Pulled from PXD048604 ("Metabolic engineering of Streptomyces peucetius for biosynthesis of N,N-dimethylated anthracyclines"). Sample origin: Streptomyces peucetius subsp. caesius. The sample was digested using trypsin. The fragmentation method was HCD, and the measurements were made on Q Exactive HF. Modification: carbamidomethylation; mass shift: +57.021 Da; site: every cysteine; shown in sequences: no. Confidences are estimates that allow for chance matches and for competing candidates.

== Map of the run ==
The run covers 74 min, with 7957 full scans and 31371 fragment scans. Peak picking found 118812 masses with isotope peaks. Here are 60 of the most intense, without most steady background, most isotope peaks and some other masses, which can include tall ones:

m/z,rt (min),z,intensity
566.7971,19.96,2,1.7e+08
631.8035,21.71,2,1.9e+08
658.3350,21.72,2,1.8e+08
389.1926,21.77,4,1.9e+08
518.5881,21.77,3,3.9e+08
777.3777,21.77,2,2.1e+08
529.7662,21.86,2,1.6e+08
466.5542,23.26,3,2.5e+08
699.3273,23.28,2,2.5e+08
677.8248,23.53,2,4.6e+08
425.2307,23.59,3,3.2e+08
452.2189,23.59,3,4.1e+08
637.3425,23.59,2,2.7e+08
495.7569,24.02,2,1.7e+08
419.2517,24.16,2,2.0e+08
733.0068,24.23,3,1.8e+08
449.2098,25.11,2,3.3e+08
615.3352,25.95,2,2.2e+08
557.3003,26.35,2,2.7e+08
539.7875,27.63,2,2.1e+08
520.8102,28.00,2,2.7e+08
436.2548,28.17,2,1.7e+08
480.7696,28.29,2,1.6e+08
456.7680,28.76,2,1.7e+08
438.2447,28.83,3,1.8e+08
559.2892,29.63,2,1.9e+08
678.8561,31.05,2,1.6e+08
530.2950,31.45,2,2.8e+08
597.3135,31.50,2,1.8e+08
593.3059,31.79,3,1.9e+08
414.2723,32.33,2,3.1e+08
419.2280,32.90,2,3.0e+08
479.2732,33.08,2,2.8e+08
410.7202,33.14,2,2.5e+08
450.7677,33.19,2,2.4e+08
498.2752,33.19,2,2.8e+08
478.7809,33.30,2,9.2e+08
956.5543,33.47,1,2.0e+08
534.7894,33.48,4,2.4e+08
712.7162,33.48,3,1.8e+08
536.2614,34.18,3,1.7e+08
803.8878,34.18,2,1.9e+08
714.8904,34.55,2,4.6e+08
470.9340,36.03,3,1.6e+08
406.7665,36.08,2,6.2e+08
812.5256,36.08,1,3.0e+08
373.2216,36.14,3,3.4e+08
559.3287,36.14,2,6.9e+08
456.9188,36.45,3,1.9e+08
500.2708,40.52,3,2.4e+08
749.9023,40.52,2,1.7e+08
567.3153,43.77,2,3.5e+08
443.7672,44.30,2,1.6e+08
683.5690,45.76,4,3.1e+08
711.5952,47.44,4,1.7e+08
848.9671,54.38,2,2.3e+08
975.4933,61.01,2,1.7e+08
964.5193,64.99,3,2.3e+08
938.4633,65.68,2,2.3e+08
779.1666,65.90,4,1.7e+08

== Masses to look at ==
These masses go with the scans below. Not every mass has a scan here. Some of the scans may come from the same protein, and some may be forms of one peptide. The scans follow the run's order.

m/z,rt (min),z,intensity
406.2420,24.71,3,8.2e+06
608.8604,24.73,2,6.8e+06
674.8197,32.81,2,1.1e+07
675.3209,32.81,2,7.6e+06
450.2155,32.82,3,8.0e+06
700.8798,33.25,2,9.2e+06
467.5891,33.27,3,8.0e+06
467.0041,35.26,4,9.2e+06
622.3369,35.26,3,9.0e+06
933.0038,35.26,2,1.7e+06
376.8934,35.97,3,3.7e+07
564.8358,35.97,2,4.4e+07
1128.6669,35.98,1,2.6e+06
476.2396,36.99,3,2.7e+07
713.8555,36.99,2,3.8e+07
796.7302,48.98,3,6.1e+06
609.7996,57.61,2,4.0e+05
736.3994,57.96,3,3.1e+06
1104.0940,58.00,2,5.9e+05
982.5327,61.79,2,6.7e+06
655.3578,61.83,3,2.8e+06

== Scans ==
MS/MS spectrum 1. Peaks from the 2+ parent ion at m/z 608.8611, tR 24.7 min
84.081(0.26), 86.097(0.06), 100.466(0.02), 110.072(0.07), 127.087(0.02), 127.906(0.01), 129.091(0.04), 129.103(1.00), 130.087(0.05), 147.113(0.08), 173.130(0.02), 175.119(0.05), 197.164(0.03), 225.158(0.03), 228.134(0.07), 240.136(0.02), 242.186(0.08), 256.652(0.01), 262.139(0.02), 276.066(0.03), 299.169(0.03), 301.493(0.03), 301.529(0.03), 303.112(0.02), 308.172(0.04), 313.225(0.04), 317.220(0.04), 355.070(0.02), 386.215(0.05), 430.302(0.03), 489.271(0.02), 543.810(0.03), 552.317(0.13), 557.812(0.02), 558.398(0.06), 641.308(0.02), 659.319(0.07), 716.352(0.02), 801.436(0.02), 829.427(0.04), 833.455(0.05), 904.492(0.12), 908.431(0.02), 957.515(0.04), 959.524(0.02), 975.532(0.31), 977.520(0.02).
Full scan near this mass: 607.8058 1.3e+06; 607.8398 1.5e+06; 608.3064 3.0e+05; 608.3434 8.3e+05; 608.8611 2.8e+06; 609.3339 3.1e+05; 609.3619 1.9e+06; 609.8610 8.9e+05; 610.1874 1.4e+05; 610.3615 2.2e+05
Sequence: LKAACDKLGLK
Confidence: confident
Marked peaks: y1 147.113, y3 317.220, y4 430.302, y5 558.398, y7 833.455, y8 904.492, y9 975.532, y10^2 552.317, b2 242.186, b3 313.225, b6 659.319, b9 957.515, y1-H2O 129.103, y1-NH3 130.087, b2-NH3 225.158, b6-H2O 641.308, int(AAC) 303.112, imm. K-NH3 84.081, imm. L/I 86.097

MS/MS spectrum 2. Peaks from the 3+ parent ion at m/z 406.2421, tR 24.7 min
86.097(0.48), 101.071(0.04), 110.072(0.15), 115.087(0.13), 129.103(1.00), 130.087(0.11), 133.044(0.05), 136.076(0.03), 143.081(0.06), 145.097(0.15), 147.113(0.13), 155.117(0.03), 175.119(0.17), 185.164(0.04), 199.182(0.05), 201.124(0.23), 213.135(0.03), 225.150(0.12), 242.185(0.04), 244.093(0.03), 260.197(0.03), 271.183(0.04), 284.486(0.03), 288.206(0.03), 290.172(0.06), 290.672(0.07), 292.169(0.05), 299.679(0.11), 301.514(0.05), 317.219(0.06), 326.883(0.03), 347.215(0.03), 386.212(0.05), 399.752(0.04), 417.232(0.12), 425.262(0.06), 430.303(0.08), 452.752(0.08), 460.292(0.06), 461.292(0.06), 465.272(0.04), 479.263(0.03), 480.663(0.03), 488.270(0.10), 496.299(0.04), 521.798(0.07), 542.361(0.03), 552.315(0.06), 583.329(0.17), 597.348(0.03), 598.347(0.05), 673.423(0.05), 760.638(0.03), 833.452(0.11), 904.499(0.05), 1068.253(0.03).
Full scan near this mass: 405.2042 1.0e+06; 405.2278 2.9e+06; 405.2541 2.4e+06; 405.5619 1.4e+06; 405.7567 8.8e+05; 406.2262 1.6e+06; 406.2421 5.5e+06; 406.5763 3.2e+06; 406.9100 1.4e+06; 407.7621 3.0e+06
The same neutral mass as scan 1, in a different charge state and at about the same time. The peaks in common include scan 1's b2, y1, y3, y4, y7, y8 and y10^2.
Sequence: LKAACDKLGLK
Confidence: confident
Marked peaks: y1 147.113, y2 260.197, y3 317.219, y4 430.303, y6 673.423, y7 833.452, y7^2 417.232, y8 904.499, y8^2 452.752, y9^2 488.270, y10^2 552.315, b2 242.185, b9^2 479.263, y1-H2O 129.103, y1-NH3 130.087, imm. L/I 86.097, imm. C(cam) 133.044

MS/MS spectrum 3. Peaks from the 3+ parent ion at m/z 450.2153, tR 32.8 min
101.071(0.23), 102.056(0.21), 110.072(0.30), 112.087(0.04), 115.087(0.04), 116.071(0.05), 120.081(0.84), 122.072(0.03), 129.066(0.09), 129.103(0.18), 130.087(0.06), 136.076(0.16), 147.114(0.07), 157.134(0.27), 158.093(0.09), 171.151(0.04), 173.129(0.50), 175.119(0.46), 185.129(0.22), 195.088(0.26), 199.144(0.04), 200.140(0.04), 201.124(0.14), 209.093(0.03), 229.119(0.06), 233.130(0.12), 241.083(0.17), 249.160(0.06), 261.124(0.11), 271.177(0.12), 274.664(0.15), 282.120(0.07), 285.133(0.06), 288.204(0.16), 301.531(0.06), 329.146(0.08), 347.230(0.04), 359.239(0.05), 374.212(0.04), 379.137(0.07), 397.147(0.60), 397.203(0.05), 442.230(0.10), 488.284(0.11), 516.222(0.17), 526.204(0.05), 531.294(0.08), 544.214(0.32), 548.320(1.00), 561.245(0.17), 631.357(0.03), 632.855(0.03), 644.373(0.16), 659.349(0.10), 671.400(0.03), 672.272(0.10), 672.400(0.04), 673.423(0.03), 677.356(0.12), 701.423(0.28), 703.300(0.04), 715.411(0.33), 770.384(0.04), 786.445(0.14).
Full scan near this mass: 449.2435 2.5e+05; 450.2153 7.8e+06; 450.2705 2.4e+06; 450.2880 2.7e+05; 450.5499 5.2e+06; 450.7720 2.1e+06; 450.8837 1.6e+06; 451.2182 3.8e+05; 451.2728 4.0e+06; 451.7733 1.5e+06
Sequence: HGSDFQEPYLR
Confidence: confident
Marked peaks: y1 175.119, y2 288.204, y4 548.320, y4^2 274.664, y5 677.356, b2 195.088, b3 282.120, b4 397.147, b5 544.214, b6 672.272, y1-NH3 158.093, y2-NH3 271.177, y4-NH3 531.294, y5-H2O 659.349, b4-H2O 379.137, b5-H2O 526.204, a5 516.222, int(PY-CO) 233.130, int(PY) 261.124, imm. Q 101.071, imm. E 102.056, imm. H 110.072, imm. R-NH3 112.087, imm. F 120.081, imm. Y 136.076

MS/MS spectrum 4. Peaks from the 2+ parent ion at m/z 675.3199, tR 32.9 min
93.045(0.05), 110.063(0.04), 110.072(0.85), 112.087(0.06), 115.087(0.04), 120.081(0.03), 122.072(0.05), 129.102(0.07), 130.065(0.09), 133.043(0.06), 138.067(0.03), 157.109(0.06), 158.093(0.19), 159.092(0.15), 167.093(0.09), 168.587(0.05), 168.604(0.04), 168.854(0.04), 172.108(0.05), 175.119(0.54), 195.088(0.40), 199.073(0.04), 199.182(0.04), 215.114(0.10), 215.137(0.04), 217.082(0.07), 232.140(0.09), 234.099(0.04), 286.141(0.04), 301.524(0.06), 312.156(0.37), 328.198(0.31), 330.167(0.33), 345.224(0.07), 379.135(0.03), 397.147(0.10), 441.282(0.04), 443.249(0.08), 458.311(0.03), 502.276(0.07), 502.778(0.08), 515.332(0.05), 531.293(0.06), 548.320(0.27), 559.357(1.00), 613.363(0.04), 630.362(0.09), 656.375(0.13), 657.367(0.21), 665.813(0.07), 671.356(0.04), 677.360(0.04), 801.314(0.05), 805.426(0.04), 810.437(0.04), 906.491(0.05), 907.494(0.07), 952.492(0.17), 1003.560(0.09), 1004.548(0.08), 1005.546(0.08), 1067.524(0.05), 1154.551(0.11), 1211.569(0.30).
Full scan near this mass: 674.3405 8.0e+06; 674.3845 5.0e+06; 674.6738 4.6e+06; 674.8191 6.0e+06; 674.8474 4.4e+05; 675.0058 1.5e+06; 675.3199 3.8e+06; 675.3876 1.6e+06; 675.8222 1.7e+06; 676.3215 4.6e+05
Sequence: HGSDFQEPYLR via the M+1 peak
Confidence: confident
Marked peaks: y1 175.119, y4 548.320, y5 677.360, y6 805.426, y7 952.492, y8 1067.524, y9 1154.551, y10 1211.569, b2 195.088, b4 397.147, b7 801.314, y1-H2O 157.109, y1-NH3 158.093, y4-NH3 531.293, b4-H2O 379.135, a2 167.093, precursor-H2O^2 665.813, imm. H 110.072, imm. R-NH3 112.087, imm. F 120.081

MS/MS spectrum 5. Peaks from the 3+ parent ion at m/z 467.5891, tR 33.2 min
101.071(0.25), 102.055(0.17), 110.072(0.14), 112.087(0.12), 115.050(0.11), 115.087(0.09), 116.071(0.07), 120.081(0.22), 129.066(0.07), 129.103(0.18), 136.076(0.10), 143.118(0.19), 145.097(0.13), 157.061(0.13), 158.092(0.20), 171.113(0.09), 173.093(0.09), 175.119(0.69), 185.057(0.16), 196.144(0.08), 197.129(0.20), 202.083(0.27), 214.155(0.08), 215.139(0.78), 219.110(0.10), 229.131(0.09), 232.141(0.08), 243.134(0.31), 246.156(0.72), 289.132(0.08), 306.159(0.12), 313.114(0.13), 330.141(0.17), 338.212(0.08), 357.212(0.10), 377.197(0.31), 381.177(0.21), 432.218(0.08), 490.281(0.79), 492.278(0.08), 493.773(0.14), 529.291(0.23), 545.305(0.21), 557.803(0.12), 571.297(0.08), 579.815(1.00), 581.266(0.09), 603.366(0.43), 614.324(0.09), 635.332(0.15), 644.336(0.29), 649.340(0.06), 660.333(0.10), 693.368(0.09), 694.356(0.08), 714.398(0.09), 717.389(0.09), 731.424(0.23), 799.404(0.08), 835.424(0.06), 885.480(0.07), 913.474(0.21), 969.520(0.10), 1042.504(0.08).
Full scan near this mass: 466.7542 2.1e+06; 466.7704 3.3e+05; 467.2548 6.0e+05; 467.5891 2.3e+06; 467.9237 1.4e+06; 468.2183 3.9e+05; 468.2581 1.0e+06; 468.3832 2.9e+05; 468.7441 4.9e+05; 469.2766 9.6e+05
Sequence: LETAGIRDLGEAR
Confidence: confident
Marked peaks: y1 175.119, y2 246.156, y4 432.218, y5 545.305, y6 660.333, y9^2 493.773, y10^2 529.291, y11^2 579.815, y12^2 644.336, b2 243.134, y1-NH3 158.092, y2-NH3 229.131, y7-NH3 799.404, y11-NH3^2 571.297, y12-H2O^2 635.332, a2 215.139, int(AG-CO) 101.071, int(AG) 129.066, int(GI-CO) 143.118, int(TA-CO) 145.097, int(GI) 171.113, int(TA) 173.093, imm. E 102.055, imm. R-NH3 112.087

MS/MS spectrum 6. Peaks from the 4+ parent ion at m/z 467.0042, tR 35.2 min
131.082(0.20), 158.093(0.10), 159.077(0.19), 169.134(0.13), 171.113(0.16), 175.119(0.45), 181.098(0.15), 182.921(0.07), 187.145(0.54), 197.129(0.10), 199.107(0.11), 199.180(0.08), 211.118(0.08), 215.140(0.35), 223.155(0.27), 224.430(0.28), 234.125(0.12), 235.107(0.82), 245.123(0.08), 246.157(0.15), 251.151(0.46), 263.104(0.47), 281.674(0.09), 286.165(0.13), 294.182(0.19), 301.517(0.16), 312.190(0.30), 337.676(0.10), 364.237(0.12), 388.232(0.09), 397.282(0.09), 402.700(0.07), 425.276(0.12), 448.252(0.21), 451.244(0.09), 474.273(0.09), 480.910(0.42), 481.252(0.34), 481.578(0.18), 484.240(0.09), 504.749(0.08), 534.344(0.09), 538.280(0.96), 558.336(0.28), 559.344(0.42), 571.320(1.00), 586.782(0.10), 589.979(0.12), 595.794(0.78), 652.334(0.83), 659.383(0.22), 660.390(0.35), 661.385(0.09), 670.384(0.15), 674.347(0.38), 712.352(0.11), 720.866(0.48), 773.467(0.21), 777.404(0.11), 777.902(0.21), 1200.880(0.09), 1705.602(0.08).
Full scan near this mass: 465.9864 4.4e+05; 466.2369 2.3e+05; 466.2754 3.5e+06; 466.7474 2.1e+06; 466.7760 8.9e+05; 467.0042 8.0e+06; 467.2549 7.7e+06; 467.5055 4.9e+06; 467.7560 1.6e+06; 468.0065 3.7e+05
Sequence: PTLLHLDSSARPESVSR
Confidence: confident
Marked peaks: y1 175.119, y4 448.252, y6 674.347, y6^2 337.676, y8^2 451.244, y10^2 538.280, y11^2 595.794, y12^2 652.334, y13^2 720.866, y13^3 480.910, y14^2 777.404, y16^3 589.979, b2 199.107, b3 312.190, b4 425.276, b5^2 281.674, y1-NH3 158.093, y2-NH3 245.123, y11-H2O^2 586.782, y13-NH3^2 712.352, b2-H2O 181.098, b3-H2O 294.182, a2 171.113, a4 397.282, int(SA-CO) 131.082, int(SA) 159.077, int(TL-CO) 187.145, int(TL-H2O) 197.129, int(TL) 215.140, int(LH-CO) 223.155, int(LH) 251.151, int(LLH) 364.237

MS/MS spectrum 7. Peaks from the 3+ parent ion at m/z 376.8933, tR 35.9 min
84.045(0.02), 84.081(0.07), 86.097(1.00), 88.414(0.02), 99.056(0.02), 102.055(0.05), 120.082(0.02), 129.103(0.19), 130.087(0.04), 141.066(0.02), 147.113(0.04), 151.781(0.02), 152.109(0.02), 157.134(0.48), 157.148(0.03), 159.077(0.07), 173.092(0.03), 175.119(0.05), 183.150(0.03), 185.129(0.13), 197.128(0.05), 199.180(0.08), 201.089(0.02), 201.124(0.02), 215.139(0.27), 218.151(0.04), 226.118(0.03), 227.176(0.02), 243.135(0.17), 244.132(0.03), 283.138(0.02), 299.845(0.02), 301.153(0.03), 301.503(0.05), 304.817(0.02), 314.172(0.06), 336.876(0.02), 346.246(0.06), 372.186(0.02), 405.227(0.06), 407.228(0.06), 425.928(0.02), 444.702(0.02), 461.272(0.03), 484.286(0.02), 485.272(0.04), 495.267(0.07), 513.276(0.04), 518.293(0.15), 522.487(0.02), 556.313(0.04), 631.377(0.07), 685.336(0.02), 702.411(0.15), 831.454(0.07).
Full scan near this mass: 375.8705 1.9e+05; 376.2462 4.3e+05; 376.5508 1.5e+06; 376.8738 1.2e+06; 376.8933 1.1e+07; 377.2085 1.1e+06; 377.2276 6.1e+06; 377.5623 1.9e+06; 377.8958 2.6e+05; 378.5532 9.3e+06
Sequence: ALLEALGDKAK
Confidence: confident
Marked peaks: y1 147.113, y2 218.151, y3 346.246, y4 461.272, y5 518.293, y6 631.377, y7 702.411, y8 831.454, b2 185.129, y1-H2O 129.103, y1-NH3 130.087, y2-NH3 201.124, y8-H2O^2 407.228, a2 157.134, int(EA-CO) 173.092, int(LL-CO) 199.180, int(EA) 201.089, int(LE-CO) 215.139, int(LL) 227.176, int(LE) 243.135, int(GDK) 301.153, int(LEA) 314.172, int(GDKA) 372.186, imm. E-H2O 84.045, imm. K-NH3 84.081, imm. L/I 86.097, imm. E 102.055

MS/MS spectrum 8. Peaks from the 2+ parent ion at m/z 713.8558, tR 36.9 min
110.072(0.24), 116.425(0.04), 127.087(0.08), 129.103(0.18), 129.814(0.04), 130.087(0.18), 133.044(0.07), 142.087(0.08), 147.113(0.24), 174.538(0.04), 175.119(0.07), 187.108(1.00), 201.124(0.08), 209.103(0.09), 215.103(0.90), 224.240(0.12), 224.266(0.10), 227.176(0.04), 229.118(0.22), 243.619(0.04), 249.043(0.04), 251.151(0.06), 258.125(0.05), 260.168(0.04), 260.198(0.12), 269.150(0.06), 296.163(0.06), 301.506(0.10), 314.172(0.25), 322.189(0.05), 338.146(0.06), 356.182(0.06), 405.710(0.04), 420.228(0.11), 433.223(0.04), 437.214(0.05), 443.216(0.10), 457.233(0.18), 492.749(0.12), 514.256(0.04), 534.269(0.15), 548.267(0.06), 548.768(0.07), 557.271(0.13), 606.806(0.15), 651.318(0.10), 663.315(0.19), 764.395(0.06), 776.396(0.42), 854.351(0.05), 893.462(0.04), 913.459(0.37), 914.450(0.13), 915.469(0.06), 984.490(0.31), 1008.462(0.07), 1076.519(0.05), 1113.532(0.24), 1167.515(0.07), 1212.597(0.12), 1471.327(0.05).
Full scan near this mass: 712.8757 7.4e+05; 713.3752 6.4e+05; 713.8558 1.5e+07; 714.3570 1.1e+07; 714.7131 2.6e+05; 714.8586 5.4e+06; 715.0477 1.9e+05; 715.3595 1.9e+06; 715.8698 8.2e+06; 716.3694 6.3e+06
Sequence: DVVEAHLENCLK
Confidence: confident
Marked peaks: y1 147.113, y2 260.198, y3 420.228, y4 534.269, y5 663.315, y6 776.396, y7 913.459, y7^2 457.233, y8 984.490, y8^2 492.749, y9 1113.532, y9^2 557.271, y10 1212.597, y10^2 606.806, b2 215.103, b3 314.172, b4 443.216, b5 514.256, b6 651.318, b7 764.395, b10 1167.515, y1-H2O 129.103, y1-NH3 130.087, y9-H2O^2 548.267, y9-NH3^2 548.768, b3-H2O 296.163, a2 187.108, int(VE-CO) 201.124, int(AH) 209.103, int(VE) 229.118, int(HL) 251.151, int(AHL) 322.189, int(EAH) 338.146, int(VEAH) 437.214, imm. H 110.072, imm. C(cam) 133.044

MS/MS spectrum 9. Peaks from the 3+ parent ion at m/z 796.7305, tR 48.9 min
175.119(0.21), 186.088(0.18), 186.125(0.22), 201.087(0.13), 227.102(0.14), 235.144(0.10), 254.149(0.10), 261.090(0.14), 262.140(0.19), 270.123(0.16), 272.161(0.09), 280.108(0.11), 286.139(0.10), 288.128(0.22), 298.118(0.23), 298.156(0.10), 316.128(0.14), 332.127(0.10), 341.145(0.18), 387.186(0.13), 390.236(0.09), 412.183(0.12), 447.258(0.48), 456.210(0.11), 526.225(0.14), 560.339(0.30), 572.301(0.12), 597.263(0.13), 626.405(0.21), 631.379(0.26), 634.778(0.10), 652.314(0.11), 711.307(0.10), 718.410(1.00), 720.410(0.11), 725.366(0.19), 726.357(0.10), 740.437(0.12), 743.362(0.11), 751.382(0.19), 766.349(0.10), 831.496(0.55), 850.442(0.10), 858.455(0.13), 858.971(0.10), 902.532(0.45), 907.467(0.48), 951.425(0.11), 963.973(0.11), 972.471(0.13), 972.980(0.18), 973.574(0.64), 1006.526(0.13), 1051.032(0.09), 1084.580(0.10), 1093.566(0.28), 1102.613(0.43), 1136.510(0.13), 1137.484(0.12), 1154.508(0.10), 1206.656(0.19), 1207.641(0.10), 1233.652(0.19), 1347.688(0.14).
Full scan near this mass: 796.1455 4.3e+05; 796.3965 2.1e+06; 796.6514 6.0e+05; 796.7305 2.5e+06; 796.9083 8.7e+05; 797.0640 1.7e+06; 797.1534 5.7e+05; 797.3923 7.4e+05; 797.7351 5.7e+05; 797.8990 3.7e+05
Sequence: EWKPENANANMEAAISALGKDK via the M+1 peak
Confidence: confident
Marked peaks: y2 262.140, y3 390.236, y4 447.258, y5 560.339, y6 631.379, y7 718.410, y8 831.496, y9 902.532, y10 973.574, y11 1102.613, y12 1233.652, y13 1347.688, y19^2 972.471, b2 316.128, y5-NH3^2 272.161, y19-NH3^2 963.973, b2-H2O 298.118, b5-H2O 652.314, b6-H2O 766.349, b8-H2O 951.425, b10-H2O 1136.510, b11-NH3^2 634.778, int(NA) 186.088, int(GK) 186.125, int(EA) 201.087, int(PE) 227.102, int(ME) 261.090, int(MEA) 332.127, int(PEN) 341.145, int(PENA) 412.183, int(PENAN) 526.225, int(PENANA) 597.263, y19^2 M+1 972.980

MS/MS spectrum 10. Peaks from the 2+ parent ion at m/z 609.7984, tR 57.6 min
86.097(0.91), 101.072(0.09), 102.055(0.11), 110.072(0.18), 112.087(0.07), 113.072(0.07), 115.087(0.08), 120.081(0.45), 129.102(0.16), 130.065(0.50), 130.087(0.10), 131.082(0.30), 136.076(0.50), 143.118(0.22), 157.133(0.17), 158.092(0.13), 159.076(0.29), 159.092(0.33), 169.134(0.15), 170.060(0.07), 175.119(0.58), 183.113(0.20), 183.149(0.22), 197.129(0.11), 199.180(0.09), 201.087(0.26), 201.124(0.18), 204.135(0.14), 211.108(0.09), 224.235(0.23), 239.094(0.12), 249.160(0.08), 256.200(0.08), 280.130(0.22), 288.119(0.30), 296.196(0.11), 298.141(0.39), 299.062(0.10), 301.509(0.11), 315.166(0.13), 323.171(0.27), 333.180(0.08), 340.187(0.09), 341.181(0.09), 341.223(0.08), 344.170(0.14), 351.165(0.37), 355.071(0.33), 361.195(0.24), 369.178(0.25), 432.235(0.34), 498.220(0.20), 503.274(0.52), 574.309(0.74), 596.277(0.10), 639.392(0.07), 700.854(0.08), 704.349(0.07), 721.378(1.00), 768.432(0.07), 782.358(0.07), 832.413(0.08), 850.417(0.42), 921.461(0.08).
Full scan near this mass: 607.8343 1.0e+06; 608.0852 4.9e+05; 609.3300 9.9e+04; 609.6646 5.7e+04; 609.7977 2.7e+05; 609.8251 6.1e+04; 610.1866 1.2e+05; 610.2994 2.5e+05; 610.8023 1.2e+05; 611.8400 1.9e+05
Sequence: [Gln->pyro-Glu]-QVSAEFAAAWR
Confidence: confident
Marked peaks: y1 175.119, y2 361.195, y3 432.235, y4 503.274, y5 574.309, y6 721.378, y7 850.417, y8 921.461, b2 211.108, b3 298.141, b4 369.178, b5 498.220, y1-NH3 158.092, y2-NH3 344.170, y6-NH3 704.349, y7-H2O 832.413, b3-H2O 280.130, b4-H2O 351.165, a2 183.113, a4 341.181, int(SA-CO) 131.082, int(SA) 159.076, int(AE) 201.087, int(SAE) 288.119, imm. Q 101.072, imm. E 102.055, imm. R-NH3 112.087, imm. F 120.081, imm. W 159.092

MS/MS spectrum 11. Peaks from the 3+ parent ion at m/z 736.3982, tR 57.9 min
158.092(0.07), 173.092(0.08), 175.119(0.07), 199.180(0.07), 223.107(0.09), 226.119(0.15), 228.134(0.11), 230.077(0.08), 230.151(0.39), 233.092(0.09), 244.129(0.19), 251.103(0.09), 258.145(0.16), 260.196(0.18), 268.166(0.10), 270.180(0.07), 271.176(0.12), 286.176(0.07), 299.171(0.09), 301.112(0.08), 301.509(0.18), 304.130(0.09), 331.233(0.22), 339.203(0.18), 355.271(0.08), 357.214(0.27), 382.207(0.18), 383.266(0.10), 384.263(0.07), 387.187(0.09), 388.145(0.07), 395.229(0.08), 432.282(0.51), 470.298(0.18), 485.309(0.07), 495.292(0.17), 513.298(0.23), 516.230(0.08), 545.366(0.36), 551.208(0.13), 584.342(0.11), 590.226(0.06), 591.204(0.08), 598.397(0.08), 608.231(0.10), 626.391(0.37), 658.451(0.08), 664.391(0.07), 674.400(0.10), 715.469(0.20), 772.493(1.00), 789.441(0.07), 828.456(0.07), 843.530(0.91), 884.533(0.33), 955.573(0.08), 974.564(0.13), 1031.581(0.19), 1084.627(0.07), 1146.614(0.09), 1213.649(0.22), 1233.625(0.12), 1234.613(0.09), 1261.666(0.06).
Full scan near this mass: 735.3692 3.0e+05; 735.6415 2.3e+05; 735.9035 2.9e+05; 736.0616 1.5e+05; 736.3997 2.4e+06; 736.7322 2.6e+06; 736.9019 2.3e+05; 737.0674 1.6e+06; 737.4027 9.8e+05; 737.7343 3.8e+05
Sequence: DKIIGVYSANDGMAGGIITALK
Confidence: confident
Marked peaks: y2 260.196, y3 331.233, y4 432.282, y5 545.366, y6 658.451, y7 715.469, y8 772.493, y9 843.530, y10 974.564, y11 1031.581, y12 1146.614, b2 244.129, b3 357.214, b4 470.298, b6 626.391, b7 789.441, b7^2 395.229, b12 1233.625, b2-H2O 226.119, b3-H2O 339.203, a6 598.397, int(TA) 173.092, int(YS-CO) 223.107, int(GGI) 228.134, int(ND) 230.077, int(YS-H2O) 233.092, int(YS) 251.103, int(ITA-H2O) 268.166, int(IGV) 270.180, int(ITA) 286.176, int(AGGI) 299.171, int(AND) 301.112, int(KII) 355.271, int(IIGV) 383.266, int(SAND) 388.145

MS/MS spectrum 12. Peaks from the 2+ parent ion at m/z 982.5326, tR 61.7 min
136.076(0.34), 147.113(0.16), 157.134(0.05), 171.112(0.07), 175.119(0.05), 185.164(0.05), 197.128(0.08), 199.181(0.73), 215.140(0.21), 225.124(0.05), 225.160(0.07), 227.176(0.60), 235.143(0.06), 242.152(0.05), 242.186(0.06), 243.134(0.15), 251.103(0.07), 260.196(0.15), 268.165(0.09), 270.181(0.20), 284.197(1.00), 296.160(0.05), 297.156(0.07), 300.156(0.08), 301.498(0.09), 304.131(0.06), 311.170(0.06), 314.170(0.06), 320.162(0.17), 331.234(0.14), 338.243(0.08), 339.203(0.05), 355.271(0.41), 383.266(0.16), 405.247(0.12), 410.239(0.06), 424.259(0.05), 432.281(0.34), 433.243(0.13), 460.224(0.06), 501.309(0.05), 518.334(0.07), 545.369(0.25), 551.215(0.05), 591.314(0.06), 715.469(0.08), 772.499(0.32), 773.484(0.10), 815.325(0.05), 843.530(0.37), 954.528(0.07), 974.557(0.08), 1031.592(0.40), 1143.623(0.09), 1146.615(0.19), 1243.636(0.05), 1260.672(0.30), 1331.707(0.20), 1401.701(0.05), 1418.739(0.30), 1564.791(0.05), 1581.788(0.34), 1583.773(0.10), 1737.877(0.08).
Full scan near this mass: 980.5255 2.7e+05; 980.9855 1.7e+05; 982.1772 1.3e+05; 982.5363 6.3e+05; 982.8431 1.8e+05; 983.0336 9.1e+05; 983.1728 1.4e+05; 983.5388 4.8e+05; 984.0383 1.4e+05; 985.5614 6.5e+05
Relative to scan 11, the neutral mass is about 243.12 Da lighter. The peaks in common include that scan's y4, y5, y7, y8, y9, y10, y11 and y12. Moved by the same mass: that scan's b4 to 227.176 (b2 here), b6 to 383.266 (b4 here).
Sequence: IIGVYSANDGMAGGIITALK
Confidence: confident
Marked peaks: y1 147.113, y2 260.196, y3 331.234, y4 432.281, y5 545.369, y7 715.469, y8 772.499, y9 843.530, y10 974.557, y11 1031.592, y12 1146.615, y13 1260.672, y14 1331.707, y15 1418.739, y16 1581.788, y18 1737.877, b2 227.176, b3 284.197, b4 383.266, y2-H2O 242.186, y13-NH3 1243.636, y16-NH3 1564.791, b15-H2O 1401.701, a2 199.181, a4 355.271, int(IG) 171.112, int(IT-H2O) 197.128, int(IT) 215.140, int(YS) 251.103, int(IGV) 270.181, int(GVY) 320.162, int(IGVY) 433.243, imm. Y 136.076

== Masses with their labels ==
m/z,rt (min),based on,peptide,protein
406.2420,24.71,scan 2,LKAACDKLGLK,Substrate-binding domain-containing protein (A0ABY6IDM4)
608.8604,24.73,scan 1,LKAACDKLGLK,Substrate-binding domain-containing protein (A0ABY6IDM4)
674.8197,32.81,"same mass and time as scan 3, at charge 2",HGSDFQEPYLR,azoR
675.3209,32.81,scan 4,HGSDFQEPYLR via the M+1 peak,azoR
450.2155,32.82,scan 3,HGSDFQEPYLR,azoR
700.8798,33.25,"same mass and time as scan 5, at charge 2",LETAGIRDLGEAR,azoR
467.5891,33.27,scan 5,LETAGIRDLGEAR,azoR
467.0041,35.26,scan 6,PTLLHLDSSARPESVSR,azoR
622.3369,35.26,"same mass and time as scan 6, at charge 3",PTLLHLDSSARPESVSR,azoR
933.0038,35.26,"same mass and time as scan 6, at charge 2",PTLLHLDSSARPESVSR,azoR
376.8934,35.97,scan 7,ALLEALGDKAK,Substrate-binding domain-containing protein (A0ABY6IDM4)
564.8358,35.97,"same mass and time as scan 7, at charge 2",ALLEALGDKAK,Substrate-binding domain-containing protein (A0ABY6IDM4)
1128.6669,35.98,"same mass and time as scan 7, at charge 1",ALLEALGDKAK,Substrate-binding domain-containing protein (A0ABY6IDM4)
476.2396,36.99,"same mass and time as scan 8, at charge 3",DVVEAHLENCLK,-
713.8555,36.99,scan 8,DVVEAHLENCLK,-
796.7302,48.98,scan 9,EWKPENANANMEAAISALGKDK via the M+1 peak,Substrate-binding domain-containing protein (A0ABY6IDM4)
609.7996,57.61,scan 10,[Gln->pyro-Glu]-QVSAEFAAAWR,azoR
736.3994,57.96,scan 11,DKIIGVYSANDGMAGGIITALK,Substrate-binding domain-containing protein (A0ABY6IDM4)
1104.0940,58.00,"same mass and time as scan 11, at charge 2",DKIIGVYSANDGMAGGIITALK,Substrate-binding domain-containing protein (A0ABY6IDM4)
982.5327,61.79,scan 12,IIGVYSANDGMAGGIITALK,Substrate-binding domain-containing protein (A0ABY6IDM4)
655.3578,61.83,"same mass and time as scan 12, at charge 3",IIGVYSANDGMAGGIITALK,Substrate-binding domain-containing protein (A0ABY6IDM4)

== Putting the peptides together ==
- Scans 1, 2, 7, 9, 11 and 12: 5 peptides of Substrate-binding domain-containing protein (OGH68_29060, A0ABY6IDM4). These scans cover residues 161-171, 212-253 and 360-370 of its 370 residues.
- Scans 3, 4, 5, 6 and 10: 4 peptides of FMN dependent NADH:quinone oxidoreductase (azoR, A0ABY6IFV2). These scans cover residues 2-29, 61-73 and 161-171 of its 223 residues.